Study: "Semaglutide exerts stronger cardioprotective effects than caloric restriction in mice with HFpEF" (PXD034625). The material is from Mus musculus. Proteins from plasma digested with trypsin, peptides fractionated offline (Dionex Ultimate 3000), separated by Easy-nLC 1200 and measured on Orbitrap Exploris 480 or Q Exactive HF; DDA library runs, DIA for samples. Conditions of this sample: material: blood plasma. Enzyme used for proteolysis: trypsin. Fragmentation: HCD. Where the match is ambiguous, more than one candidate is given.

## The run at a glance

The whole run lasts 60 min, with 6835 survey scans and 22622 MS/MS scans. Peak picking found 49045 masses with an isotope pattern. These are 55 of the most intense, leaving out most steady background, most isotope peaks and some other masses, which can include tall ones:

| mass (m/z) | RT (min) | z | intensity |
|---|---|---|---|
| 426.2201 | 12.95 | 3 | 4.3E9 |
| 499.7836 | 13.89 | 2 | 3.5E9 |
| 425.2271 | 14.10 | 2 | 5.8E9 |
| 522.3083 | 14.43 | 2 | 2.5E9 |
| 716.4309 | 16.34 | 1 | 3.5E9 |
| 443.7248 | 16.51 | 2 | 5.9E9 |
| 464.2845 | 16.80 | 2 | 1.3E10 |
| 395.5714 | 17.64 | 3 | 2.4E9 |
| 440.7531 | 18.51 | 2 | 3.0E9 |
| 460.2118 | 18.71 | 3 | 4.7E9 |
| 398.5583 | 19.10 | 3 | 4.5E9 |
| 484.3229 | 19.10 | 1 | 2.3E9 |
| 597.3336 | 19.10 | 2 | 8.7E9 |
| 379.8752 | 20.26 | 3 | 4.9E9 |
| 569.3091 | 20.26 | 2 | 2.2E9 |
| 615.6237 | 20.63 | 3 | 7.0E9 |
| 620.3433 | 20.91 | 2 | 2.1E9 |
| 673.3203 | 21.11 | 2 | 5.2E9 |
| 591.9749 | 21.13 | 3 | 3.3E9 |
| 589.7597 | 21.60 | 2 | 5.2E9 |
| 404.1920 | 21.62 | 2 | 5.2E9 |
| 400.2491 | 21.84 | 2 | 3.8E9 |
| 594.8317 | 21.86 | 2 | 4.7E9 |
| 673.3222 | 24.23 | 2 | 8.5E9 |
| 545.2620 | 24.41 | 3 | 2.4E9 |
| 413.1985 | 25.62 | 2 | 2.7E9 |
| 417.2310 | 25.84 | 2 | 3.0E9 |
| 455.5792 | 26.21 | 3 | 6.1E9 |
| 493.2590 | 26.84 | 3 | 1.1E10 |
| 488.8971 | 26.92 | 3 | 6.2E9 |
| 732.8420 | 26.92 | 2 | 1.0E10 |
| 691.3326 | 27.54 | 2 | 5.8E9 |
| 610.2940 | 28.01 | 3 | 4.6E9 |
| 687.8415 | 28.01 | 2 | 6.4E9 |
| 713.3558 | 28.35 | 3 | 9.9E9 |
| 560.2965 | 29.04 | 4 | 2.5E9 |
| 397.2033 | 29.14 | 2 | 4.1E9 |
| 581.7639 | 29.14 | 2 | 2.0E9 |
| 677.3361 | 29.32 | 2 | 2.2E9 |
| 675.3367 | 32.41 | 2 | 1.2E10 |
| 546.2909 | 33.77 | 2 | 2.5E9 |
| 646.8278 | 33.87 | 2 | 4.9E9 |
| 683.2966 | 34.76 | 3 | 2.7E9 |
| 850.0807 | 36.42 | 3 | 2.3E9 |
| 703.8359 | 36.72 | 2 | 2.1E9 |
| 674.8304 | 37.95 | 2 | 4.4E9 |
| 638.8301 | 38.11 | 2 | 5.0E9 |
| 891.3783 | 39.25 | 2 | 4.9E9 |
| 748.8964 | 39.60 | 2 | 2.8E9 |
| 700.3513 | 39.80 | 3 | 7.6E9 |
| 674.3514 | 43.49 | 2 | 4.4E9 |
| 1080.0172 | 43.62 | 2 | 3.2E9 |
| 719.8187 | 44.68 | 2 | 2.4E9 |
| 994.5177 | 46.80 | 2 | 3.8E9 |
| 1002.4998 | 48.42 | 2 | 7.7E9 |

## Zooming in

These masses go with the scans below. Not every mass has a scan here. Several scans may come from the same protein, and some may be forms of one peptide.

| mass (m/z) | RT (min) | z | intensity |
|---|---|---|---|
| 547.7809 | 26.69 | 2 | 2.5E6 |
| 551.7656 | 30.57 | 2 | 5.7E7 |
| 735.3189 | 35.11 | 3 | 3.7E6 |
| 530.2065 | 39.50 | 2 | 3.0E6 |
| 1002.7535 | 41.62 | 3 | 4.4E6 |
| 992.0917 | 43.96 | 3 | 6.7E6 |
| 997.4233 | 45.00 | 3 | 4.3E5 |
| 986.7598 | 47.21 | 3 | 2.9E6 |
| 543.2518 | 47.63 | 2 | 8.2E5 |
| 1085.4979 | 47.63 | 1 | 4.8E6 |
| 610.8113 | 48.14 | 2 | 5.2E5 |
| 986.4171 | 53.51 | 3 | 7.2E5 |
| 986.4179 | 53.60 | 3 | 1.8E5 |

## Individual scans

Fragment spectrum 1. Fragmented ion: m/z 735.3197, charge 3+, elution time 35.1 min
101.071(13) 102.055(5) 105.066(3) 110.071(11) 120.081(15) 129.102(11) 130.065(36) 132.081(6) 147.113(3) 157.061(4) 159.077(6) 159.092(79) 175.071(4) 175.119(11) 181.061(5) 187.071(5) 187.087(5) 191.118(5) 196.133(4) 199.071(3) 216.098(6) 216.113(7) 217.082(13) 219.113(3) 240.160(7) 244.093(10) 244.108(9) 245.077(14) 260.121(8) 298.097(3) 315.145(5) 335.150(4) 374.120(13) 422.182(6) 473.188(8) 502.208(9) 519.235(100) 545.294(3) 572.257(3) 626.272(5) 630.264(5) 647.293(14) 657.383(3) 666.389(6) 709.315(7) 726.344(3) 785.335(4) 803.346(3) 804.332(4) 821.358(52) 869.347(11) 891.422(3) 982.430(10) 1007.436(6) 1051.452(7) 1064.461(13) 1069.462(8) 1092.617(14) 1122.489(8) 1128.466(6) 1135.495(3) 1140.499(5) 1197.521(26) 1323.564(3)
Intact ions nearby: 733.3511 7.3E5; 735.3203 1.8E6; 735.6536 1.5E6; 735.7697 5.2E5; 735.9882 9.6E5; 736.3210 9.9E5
Rank 1: DEEVVHC[+57.0215]LSAGWSSQPSC[+57.0215]R - secure, 99%
From: Coagulation factor XIII B chain (F13b, Q07968)
Fragment annotation: 101.07 = immonium Q, 102.06 = immonium E, 110.07 = immonium H, 157.06 = int SS-H2O, 159.08 = int SA, 159.09 = immonium W, 175.07 = int SS, 175.12 = y1, 216.10 = int SQ, 216.11 = int GW-CO, 217.08 = a2, 244.11 = int GW, 245.08 = b2, 260.12 = y4^2+, 298.10 = int HC[+57.0215], 315.15 = y5-H2O^2+, 335.15 = y2, 374.12 = b3, 422.18 = y3, 473.19 = b4, 502.21 = y4-NH3, 519.24 = y4, 572.26 = b5, 630.26 = y5-NH3, 647.29 = y5, 709.32 = b6, 803.35 = y7-H2O, 804.33 = y7-NH3, 821.36 = y7, 869.35 = b7, 982.43 = b8, 1007.44 = y8, 1051.45 = b9-H2O, 1064.46 = y9, 1069.46 = b9, 1122.49 = b10-H2O, 1135.50 = y10, 1140.50 = b10, 1197.52 = b11

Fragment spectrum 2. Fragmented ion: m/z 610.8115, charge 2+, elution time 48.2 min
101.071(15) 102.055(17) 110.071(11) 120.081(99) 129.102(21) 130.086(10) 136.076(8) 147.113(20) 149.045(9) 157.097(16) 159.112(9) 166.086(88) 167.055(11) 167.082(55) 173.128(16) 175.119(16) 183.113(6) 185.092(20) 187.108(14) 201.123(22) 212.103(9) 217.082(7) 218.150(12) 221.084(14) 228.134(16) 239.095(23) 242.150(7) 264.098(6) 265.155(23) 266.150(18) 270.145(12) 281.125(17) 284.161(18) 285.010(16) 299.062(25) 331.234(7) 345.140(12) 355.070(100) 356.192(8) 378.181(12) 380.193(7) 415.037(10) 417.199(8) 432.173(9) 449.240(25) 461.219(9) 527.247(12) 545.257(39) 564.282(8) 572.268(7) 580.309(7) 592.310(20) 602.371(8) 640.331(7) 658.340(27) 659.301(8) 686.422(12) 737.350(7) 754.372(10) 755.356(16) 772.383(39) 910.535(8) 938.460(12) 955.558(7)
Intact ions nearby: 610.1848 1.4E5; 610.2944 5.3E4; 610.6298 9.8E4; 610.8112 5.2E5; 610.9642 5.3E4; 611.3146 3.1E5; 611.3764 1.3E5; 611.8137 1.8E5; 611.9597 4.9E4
Rank 1: LSSEQLNPSVF - secure, 99%
From: Transcobalamin-2 (Tcn2, O88968)
Fragment annotation: 101.07 = immonium Q, 102.06 = immonium E, 120.08 = immonium F, 166.09 = y1, 173.13 = a2, 183.11 = b2-H2O, 201.12 = b2, 265.16 = y2, 266.15 = int PSV-H2O, 270.15 = b3-H2O, 284.16 = int PSV, 345.14 = int SEQ, 356.19 = int QLN, 417.20 = b4, 432.17 = int SSEQ, 449.24 = y4, 527.25 = b5-H2O, 545.26 = b5, 640.33 = b6-H2O, 658.34 = b6, 754.37 = b7-H2O, 755.36 = b7-NH3, 772.38 = b7, 938.46 = b9-H2O

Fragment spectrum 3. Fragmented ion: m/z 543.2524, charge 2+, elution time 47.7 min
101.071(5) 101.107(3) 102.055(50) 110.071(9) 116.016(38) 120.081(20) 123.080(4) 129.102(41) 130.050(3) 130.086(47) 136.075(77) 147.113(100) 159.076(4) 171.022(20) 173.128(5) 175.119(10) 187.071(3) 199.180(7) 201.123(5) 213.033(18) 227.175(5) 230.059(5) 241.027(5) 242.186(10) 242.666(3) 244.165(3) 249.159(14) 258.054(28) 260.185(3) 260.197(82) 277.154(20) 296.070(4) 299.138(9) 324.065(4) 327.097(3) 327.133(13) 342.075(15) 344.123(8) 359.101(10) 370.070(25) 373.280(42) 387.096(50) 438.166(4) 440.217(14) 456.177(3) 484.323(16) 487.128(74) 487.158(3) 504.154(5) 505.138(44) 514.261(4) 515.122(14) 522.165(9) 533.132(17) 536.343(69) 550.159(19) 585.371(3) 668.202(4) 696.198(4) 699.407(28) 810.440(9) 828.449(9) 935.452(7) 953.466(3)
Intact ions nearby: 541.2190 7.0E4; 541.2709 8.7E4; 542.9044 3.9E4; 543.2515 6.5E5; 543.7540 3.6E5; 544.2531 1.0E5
Rank 1: C[+57.0215]N[-17.0265]EYYLLK - probable, 90%
From: Coagulation factor XIII B chain (F13b, Q07968)
Fragment annotation: 101.11 = immonium K, 102.06 = immonium E, 129.10 = y1-H2O, 130.09 = y1-NH3, 136.08 = immonium Y, 147.11 = y1, 199.18 = int LL-CO, 227.18 = int LL, 230.06 = a2, 241.03 = b2-NH3, 242.19 = y2-H2O, 249.16 = int YL-CO, 258.05 = b2, 260.20 = y2, 277.15 = int YL, 299.14 = int YY-CO, 327.13 = int YY, 359.10 = a3, 370.07 = b3-NH3, 373.28 = y3, 387.10 = b3, 438.17 = int EYY-H2O, 440.22 = int YYL, 456.18 = int EYY, 522.17 = a4, 533.13 = b4-NH3, 536.34 = y4, 550.16 = b4, 696.20 = b5-NH3, 699.41 = y5, 810.44 = y6-H2O, 828.45 = y6

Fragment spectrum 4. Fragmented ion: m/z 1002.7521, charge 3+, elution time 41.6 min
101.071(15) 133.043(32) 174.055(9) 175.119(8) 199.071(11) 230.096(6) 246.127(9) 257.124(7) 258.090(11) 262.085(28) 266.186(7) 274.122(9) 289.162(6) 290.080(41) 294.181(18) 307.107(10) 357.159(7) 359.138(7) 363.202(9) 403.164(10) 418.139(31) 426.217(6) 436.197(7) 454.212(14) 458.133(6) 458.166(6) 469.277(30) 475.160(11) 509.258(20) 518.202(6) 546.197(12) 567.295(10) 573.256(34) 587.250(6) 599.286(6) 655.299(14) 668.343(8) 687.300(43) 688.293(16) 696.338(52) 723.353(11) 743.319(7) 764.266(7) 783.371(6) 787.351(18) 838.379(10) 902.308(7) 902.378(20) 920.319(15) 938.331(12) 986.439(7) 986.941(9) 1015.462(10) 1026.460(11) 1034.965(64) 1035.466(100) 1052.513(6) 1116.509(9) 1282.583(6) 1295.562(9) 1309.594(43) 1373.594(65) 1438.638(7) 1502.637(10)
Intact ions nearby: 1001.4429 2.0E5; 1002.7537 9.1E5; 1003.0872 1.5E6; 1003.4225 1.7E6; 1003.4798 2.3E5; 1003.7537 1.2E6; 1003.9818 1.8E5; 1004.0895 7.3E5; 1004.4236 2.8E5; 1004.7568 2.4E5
Rank 1: C[+57.0215]EQGAW[+31.9898]SSPPVC[+57.0215]LEPC[+57.0215]TIDVDHM[+15.9949]NR - probable, 90%
From: Coagulation factor XIII B chain (F13b, Q07968)
Fragment annotation: 101.07 = immonium Q, 133.04 = a1, 175.12 = y1, 230.10 = int PC[+57.0215]-CO, 246.13 = int C[+57.0215]L-CO, 257.12 = int QGA, 258.09 = int PC[+57.0215], 262.09 = a2, 274.12 = int C[+57.0215]L, 289.16 = y2, 290.08 = b2, 294.18 = int PPV, 357.16 = int PVC[+57.0215], 359.14 = int PC[+57.0215]T, 403.16 = int C[+57.0215]LE, 418.14 = b3, 436.20 = y3, 454.21 = int PPVC[+57.0215], 458.13 = b4-NH3, 475.16 = b4, 509.26 = y4-CH4SO, 518.20 = a5, 546.20 = b5, 567.30 = int PPVC[+57.0215]L, 573.26 = y4, 587.25 = int PC[+57.0215]TID, 599.29 = int PVC[+57.0215]LE, 655.30 = y11-CH4SO^2+, 687.30 = y11^2+, 696.34 = int PPVC[+57.0215]LE, 723.35 = y6-CH4SO, 764.27 = b6, 787.35 = y6, 838.38 = y7-CH4SO, 902.38 = y7, 920.32 = b8-H2O, 938.33 = b8, 986.44 = y16^2+, 986.94 = y16^2+ M+1, 1015.46 = y8, 1026.46 = y17-NH3^2+, 1034.97 = y17^2+, 1035.47 = y17^2+ M+1, 1052.51 = y9-CH4SO, 1116.51 = y9, 1309.59 = y11-CH4SO, 1373.59 = y11, 1438.64 = y12-CH4SO, 1502.64 = y12

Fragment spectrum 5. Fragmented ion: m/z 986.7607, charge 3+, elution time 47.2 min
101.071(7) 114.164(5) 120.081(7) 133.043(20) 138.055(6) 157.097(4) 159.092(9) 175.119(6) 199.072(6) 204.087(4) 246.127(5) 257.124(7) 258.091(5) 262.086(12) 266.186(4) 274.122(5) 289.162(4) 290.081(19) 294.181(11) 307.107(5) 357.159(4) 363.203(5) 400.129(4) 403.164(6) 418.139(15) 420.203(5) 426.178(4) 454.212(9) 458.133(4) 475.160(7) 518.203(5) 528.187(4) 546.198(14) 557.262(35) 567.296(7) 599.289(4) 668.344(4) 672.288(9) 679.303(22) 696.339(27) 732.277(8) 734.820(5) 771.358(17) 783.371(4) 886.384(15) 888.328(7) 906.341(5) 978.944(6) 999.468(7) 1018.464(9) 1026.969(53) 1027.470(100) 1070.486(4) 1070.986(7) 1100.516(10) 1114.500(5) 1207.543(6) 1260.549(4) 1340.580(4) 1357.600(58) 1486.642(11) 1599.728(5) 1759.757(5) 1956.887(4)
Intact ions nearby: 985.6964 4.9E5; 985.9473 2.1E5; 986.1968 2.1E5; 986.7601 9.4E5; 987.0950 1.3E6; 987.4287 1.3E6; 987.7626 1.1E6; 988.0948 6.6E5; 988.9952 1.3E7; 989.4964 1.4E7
Relative to scan 4, this peptide measures about 47.97 Da lighter. The peaks in common include that scan's b2, b3, b4, b5, y1 and y2.
Rank 1: C[+57.0215]EQGAWSSPPVC[+57.0215]LEPC[+57.0215]TIDVDHMNR - secure, 99%
From: Coagulation factor XIII B chain (F13b, Q07968)
Fragment annotation: 101.07 = immonium Q, 133.04 = a1, 159.09 = immonium W, 175.12 = y1, 246.13 = int C[+57.0215]L-CO, 257.12 = int QGA, 258.09 = int PC[+57.0215], 262.09 = a2, 274.12 = int C[+57.0215]L, 289.16 = y2, 290.08 = b2, 294.18 = int PPV, 357.16 = int PVC[+57.0215], 400.13 = b3-H2O, 403.16 = int C[+57.0215]LE, 418.14 = b3, 420.20 = y3, 454.21 = int PPVC[+57.0215], 458.13 = b4-NH3, 475.16 = b4, 518.20 = a5, 528.19 = b5-H2O, 546.20 = b5, 557.26 = y4, 567.30 = int PPVC[+57.0215]L, 599.29 = int PVC[+57.0215]LE, 672.29 = y5, 679.30 = y11^2+, 696.34 = int PPVC[+57.0215]LE, 732.28 = b6, 734.82 = y12-H2O^2+, 771.36 = y6, 886.38 = y7, 888.33 = b8-H2O, 906.34 = b8, 999.47 = y8, 1018.46 = y17-NH3^2+, 1026.97 = y17^2+, 1027.47 = y17^2+ M+1, 1070.49 = y18^2+, 1070.99 = y18^2+ M+1, 1100.52 = y9, 1260.55 = y10, 1340.58 = y11-NH3, 1357.60 = y11, 1486.64 = y12, 1599.73 = y13, 1759.76 = y14

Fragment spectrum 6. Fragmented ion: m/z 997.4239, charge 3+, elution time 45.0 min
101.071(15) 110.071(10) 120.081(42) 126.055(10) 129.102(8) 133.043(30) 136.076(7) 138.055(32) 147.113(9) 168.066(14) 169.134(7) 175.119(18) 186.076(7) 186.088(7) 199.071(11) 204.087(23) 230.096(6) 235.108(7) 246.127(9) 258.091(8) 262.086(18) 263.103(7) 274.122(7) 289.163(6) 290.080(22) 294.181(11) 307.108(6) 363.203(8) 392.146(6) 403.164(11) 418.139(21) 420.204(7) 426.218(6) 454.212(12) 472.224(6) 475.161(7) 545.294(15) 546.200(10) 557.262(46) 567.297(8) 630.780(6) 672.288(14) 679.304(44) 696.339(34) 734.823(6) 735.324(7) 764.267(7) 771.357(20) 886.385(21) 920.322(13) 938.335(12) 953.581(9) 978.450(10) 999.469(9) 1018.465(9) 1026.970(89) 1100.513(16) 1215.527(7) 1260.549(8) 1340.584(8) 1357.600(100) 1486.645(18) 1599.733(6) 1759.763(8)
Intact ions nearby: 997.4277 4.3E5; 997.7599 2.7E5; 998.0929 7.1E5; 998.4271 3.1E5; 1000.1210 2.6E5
Compared with scan 4, the neutral mass is about 15.98 Da lighter. Shared peaks include scan 4's b2, b3, b4, b5, b6, b8, y1 and y2. Shifted by that mass: that scan's y3 to 420.20, y4 to 557.26, y6 to 771.36, y7 to 886.39, y8 to 999.47.
Rank 1: C[+57.0215]EQGAW[+31.9898]SSPPVC[+57.0215]LEPC[+57.0215]TIDVDHMNR - probable, 90%
From: Coagulation factor XIII B chain (F13b, Q07968)
Fragment annotation: 101.07 = immonium Q, 110.07 = immonium H, 133.04 = a1, 175.12 = y1, 186.09 = int QG, 230.10 = int PC[+57.0215]-CO, 246.13 = int C[+57.0215]L-CO, 258.09 = int PC[+57.0215], 262.09 = a2, 274.12 = int C[+57.0215]L, 289.16 = y2, 290.08 = b2, 294.18 = int PPV, 403.16 = int C[+57.0215]LE, 418.14 = b3, 420.20 = y3, 454.21 = int PPVC[+57.0215], 472.22 = int PC[+57.0215]TI, 475.16 = b4, 546.20 = b5, 557.26 = y4, 567.30 = int PPVC[+57.0215]L, 630.78 = y10^2+, 672.29 = y5, 679.30 = y11^2+, 696.34 = int PPVC[+57.0215]LE, 734.82 = y12-H2O^2+, 735.32 = y12-H2O^2+ M+1, 764.27 = b6, 771.36 = y6, 886.39 = y7, 920.32 = b8-H2O, 938.34 = b8, 978.45 = y16^2+, 999.47 = y8, 1018.47 = y17-NH3^2+, 1026.97 = y17^2+, 1100.51 = y9, 1260.55 = y10, 1340.58 = y11-NH3, 1357.60 = y11, 1486.65 = y12, 1599.73 = y13, 1759.76 = y14

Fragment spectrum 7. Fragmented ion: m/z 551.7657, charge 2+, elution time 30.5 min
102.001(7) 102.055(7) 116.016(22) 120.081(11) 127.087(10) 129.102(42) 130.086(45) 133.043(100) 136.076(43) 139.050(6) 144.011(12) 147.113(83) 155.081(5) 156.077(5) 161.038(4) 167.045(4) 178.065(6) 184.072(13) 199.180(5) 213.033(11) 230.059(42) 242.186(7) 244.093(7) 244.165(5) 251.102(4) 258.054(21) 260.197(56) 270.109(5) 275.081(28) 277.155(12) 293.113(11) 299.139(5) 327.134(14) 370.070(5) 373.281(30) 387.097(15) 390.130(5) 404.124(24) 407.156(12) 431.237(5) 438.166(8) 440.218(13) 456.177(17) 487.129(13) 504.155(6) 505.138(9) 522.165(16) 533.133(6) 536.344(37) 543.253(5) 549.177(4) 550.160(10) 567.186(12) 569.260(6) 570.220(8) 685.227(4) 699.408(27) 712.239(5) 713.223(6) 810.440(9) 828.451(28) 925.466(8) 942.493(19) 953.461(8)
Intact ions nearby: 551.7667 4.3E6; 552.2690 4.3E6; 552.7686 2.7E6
Relative to scan 3, this peptide measures about 17.03 Da heavier. The peaks in common include scan 3's y1, y2, y3, y4, y5 and y6. Moved by the same mass: scan 3's b2 to 275.08, b3 to 404.12, b4 to 567.19.
Rank 1: C[+57.0215]NEYYLLK - secure, 99%
From: Coagulation factor XIII B chain (F13b, Q07968)
Fragment annotation: 102.06 = immonium E, 129.10 = y1-H2O, 130.09 = y1-NH3, 133.04 = a1, 136.08 = immonium Y, 147.11 = y1, 242.19 = y2-H2O, 244.09 = int NE, 258.05 = b2-NH3, 260.20 = y2, 275.08 = b2, 277.16 = int YL, 293.11 = int EY, 299.14 = int YY-CO, 327.13 = int YY, 373.28 = y3, 387.10 = b3-NH3, 404.12 = b3, 407.16 = int NEY, 438.17 = int EYY-H2O, 440.22 = int YYL, 456.18 = int EYY, 536.34 = y4, 543.25 = precursor-NH3^2+, 549.18 = b4-H2O, 550.16 = b4-NH3, 567.19 = b4, 569.26 = int EYYL, 570.22 = int NEYY, 699.41 = y5, 712.24 = b5-H2O, 713.22 = b5-NH3, 810.44 = y6-H2O, 828.45 = y6, 925.47 = y7-NH3, 942.49 = y7

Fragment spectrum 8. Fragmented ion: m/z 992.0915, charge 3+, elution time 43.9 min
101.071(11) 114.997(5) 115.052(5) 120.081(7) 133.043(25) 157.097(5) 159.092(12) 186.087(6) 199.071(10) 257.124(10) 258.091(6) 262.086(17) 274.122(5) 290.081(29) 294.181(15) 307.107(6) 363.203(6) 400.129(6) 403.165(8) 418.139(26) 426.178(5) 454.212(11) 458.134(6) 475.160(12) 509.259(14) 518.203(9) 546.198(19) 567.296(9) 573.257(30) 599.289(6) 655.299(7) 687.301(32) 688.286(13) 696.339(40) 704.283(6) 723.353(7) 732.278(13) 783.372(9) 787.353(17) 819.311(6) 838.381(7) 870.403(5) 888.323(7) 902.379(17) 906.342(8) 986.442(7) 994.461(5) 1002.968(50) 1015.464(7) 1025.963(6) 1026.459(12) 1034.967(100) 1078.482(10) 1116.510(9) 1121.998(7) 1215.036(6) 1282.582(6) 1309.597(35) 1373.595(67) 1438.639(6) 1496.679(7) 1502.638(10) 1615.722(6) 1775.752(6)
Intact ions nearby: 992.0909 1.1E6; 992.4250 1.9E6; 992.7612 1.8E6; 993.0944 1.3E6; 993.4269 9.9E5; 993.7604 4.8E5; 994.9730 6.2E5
Against scan 5, this peptide measures about 15.99 Da heavier. Shared peaks include that scan's b2, b3, b4, b5, b6 and b8. Moved by the same mass: scan 5's y4 to 573.26, y5 to 688.29, y6 to 787.35, y7 to 902.38, y8 to 1015.46.
Rank 1: C[+57.0215]EQGAWSSPPVC[+57.0215]LEPC[+57.0215]TIDVDHM[+15.9949]NR - secure, 99%
From: Coagulation factor XIII B chain (F13b, Q07968)
Fragment annotation: 101.07 = immonium Q, 133.04 = a1, 159.09 = immonium W, 186.09 = int QG, 257.12 = int QGA, 258.09 = int PC[+57.0215], 262.09 = a2, 274.12 = int C[+57.0215]L, 290.08 = b2, 294.18 = int PPV, 400.13 = b3-H2O, 403.17 = int C[+57.0215]LE, 418.14 = b3, 454.21 = int PPVC[+57.0215], 458.13 = b4-NH3, 475.16 = b4, 509.26 = y4-CH4SO, 518.20 = a5, 546.20 = b5, 567.30 = int PPVC[+57.0215]L, 573.26 = y4, 599.29 = int PVC[+57.0215]LE, 655.30 = y11-CH4SO^2+, 687.30 = y11^2+, 688.29 = y5, 696.34 = int PPVC[+57.0215]LE, 704.28 = a6, 723.35 = y6-CH4SO, 732.28 = b6, 787.35 = y6, 819.31 = b7, 838.38 = y7-CH4SO, 888.32 = b8-H2O, 902.38 = y7, 906.34 = b8, 986.44 = y16^2+, 1002.97 = y17-CH4SO^2+, 1015.46 = y8, 1025.96 = y17-H2O^2+, 1026.46 = y17-NH3^2+, 1034.97 = y17^2+, 1078.48 = y18^2+, 1116.51 = y9, 1122.00 = y19^2+, 1215.04 = y20^2+, 1309.60 = y11-CH4SO, 1373.60 = y11, 1438.64 = y12-CH4SO, 1502.64 = y12, 1615.72 = y13, 1775.75 = y14

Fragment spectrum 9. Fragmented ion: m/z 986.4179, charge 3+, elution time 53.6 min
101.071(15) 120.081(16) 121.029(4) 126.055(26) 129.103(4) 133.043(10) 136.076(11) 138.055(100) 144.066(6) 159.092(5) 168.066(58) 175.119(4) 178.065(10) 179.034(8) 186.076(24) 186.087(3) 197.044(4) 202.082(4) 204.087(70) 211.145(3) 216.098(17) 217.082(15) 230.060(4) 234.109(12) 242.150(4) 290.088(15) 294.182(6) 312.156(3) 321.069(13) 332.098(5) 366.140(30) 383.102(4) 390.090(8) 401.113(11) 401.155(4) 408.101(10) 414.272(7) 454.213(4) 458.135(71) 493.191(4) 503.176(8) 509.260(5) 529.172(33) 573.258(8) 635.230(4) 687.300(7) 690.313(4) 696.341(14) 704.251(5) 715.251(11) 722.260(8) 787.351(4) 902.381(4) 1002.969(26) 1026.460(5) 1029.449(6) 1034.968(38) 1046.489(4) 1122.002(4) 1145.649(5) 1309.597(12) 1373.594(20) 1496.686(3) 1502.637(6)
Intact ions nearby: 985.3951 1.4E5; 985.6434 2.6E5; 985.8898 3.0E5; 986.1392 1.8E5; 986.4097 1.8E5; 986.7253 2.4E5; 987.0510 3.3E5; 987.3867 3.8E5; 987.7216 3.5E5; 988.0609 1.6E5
Rank 1: C[+39.9949]EQGAWSSPPVC[+57.0215]LEPC[+57.0215]TIDVDHM[+15.9949]NR - outside chance, 35%
From: Coagulation factor XIII B chain (F13b, Q07968), if the peptide is right
Fragment annotation: 101.07 = immonium Q, 133.04 = immonium C(cam), 159.09 = immonium W, 175.12 = y1, 294.18 = int PPV, 383.10 = b3-H2O, 401.11 = b3, 454.21 = int PPVC[+57.0215], 458.14 = b4, 509.26 = y4-CH4SO, 529.17 = b5, 573.26 = y4, 687.30 = y11^2+, 696.34 = int PPVC[+57.0215]LE, 715.25 = b6, 787.35 = y6, 902.38 = y7, 1002.97 = y17-CH4SO^2+, 1026.46 = y17-NH3^2+, 1034.97 = y17^2+, 1122.00 = y19^2+, 1309.60 = y11-CH4SO, 1373.59 = y11, 1502.64 = y12

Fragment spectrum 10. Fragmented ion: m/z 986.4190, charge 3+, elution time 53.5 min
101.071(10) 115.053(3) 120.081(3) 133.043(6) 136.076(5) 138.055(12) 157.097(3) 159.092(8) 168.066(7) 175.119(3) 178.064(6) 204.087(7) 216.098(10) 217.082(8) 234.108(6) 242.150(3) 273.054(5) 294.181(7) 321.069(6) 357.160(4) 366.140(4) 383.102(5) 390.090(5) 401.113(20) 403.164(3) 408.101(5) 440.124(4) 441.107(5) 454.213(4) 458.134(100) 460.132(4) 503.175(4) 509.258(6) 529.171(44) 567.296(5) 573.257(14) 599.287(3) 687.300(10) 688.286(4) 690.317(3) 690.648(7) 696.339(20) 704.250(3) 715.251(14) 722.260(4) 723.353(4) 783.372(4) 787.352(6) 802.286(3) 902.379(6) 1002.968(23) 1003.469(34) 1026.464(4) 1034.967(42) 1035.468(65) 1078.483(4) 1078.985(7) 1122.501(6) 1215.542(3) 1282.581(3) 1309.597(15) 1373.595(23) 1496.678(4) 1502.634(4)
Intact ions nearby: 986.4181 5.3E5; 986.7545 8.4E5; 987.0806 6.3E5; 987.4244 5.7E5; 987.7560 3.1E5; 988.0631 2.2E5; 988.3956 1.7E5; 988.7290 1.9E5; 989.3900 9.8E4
Against scan 8, the neutral mass is about 17.02 Da lighter. The peaks in common include that scan's y5, y6, y7, y11, y11^2+, y12, y17^2+ and y18^2+. Moved by the same mass: scan 8's b3 to 401.11, b4 to 458.13, b5 to 529.17, b6 to 715.25, b7 to 802.29.
Rank 1: C[+39.9949]EQGAWSSPPVC[+57.0215]LEPC[+57.0215]TIDVDHM[+15.9949]NR - favoured, 65% or C[+39.9949]EQGAWSSPPVC[+57.0215]LEPC[+57.0215]TIDVDH[+15.9949]MNR - outside chance, 5%
The site of the modification is ambiguous.
From: Coagulation factor XIII B chain (F13b, Q07968), if the peptide is right
Fragment annotation, taking the likeliest candidate: 101.07 = immonium Q, 133.04 = immonium C(cam), 159.09 = immonium W, 175.12 = y1, 273.05 = b2, 294.18 = int PPV, 357.16 = int PVC[+57.0215], 383.10 = b3-H2O, 401.11 = b3, 403.16 = int C[+57.0215]LE, 440.12 = b4-H2O, 441.11 = b4-NH3, 454.21 = int PPVC[+57.0215], 458.13 = b4, 509.26 = y4-CH4SO, 529.17 = b5, 567.30 = int PPVC[+57.0215]L, 573.26 = y4, 599.29 = int PVC[+57.0215]LE, 687.30 = y11^2+, 688.29 = y5, 696.34 = int PPVC[+57.0215]LE, 715.25 = b6, 723.35 = y6-CH4SO, 787.35 = y6, 802.29 = b7, 902.38 = y7, 1002.97 = y17-CH4SO^2+, 1003.47 = y17-CH4SO^2+ M+1, 1034.97 = y17^2+, 1035.47 = y17^2+ M+1, 1078.48 = y18^2+, 1078.99 = y18^2+ M+1, 1309.60 = y11-CH4SO, 1373.60 = y11, 1502.63 = y12

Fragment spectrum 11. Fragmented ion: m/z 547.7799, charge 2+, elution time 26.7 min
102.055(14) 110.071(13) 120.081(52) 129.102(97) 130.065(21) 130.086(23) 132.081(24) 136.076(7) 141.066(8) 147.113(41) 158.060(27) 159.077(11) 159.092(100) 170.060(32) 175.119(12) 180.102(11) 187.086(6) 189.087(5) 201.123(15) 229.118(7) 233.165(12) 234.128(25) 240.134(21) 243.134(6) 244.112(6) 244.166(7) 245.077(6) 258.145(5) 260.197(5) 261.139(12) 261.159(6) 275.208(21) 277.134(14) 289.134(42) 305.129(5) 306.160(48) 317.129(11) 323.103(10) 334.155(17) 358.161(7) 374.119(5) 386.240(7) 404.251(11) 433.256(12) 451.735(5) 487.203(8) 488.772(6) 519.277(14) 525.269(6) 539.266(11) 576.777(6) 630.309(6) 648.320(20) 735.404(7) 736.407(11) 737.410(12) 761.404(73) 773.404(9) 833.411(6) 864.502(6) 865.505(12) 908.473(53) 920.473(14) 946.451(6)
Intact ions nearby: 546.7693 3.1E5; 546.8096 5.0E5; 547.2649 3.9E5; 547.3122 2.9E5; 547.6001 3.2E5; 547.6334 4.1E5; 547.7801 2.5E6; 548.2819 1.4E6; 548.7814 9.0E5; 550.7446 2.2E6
Rank 1: WFLEDEKK - secure, 99%
From: Transcobalamin-2 (Tcn2, O88968)
Fragment annotation: 102.06 = immonium E, 120.08 = immonium F, 129.10 = y1-H2O, 130.09 = y1-NH3, 147.11 = y1, 159.09 = immonium W, 233.17 = int FL-CO, 240.13 = int EK-H2O, 243.13 = int LE, 245.08 = int ED, 258.15 = int EK, 261.16 = int FL, 275.21 = y2, 306.16 = a2, 334.16 = b2, 358.16 = int LED, 374.12 = int EDE, 386.24 = y3-H2O, 404.25 = y3, 487.20 = int LEDE, 519.28 = y4, 539.27 = precursor-NH3^2+, 630.31 = y5-H2O, 648.32 = y5, 761.40 = y6, 908.47 = y7

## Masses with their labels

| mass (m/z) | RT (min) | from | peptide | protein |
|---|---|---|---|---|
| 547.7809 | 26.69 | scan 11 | WFLEDEKK | Tcn2 |
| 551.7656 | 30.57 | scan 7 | C[+57.0215]NEYYLLK | F13b |
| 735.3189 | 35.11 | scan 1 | DEEVVHC[+57.0215]LSAGWSSQPSC[+57.0215]R | F13b |
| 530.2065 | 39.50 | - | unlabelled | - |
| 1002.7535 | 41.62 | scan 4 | C[+57.0215]EQGAW[+31.9898]SSPPVC[+57.0215]LEPC[+57.0215]TIDVDHM[+15.9949]NR | F13b |
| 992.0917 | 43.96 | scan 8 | C[+57.0215]EQGAWSSPPVC[+57.0215]LEPC[+57.0215]TIDVDHM[+15.9949]NR | F13b |
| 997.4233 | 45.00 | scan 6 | C[+57.0215]EQGAW[+31.9898]SSPPVC[+57.0215]LEPC[+57.0215]TIDVDHMNR | F13b |
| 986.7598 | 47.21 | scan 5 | C[+57.0215]EQGAWSSPPVC[+57.0215]LEPC[+57.0215]TIDVDHMNR | F13b |
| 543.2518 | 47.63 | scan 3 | C[+57.0215]N[-17.0265]EYYLLK | F13b |
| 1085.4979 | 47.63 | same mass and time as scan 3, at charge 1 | C[+57.0215]N[-17.0265]EYYLLK | F13b |
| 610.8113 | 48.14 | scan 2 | LSSEQLNPSVF | Tcn2 |
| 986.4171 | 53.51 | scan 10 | C[+39.9949]EQGAWSSPPVC[+57.0215]LEPC[+57.0215]TIDVDHM[+15.9949]NR (uncertain) | F13b, if the peptide is right |
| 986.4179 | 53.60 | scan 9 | C[+39.9949]EQGAWSSPPVC[+57.0215]LEPC[+57.0215]TIDVDHM[+15.9949]NR (only a guess) | F13b, if the peptide is right |

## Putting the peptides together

- Scans 1, 3, 4, 5, 6, 7 and 8: 3 peptides of Coagulation factor XIII B chain (F13b, Q07968). These scans cover residues 130-148, 426-433 and 440-464 of its 669 residues. Scans 9 and 10 may belong here too.
- Scans 2 and 11: 2 peptides of Transcobalamin-2 (Tcn2, O88968). These scans cover residues 45-55 and 133-140 of its 430 residues.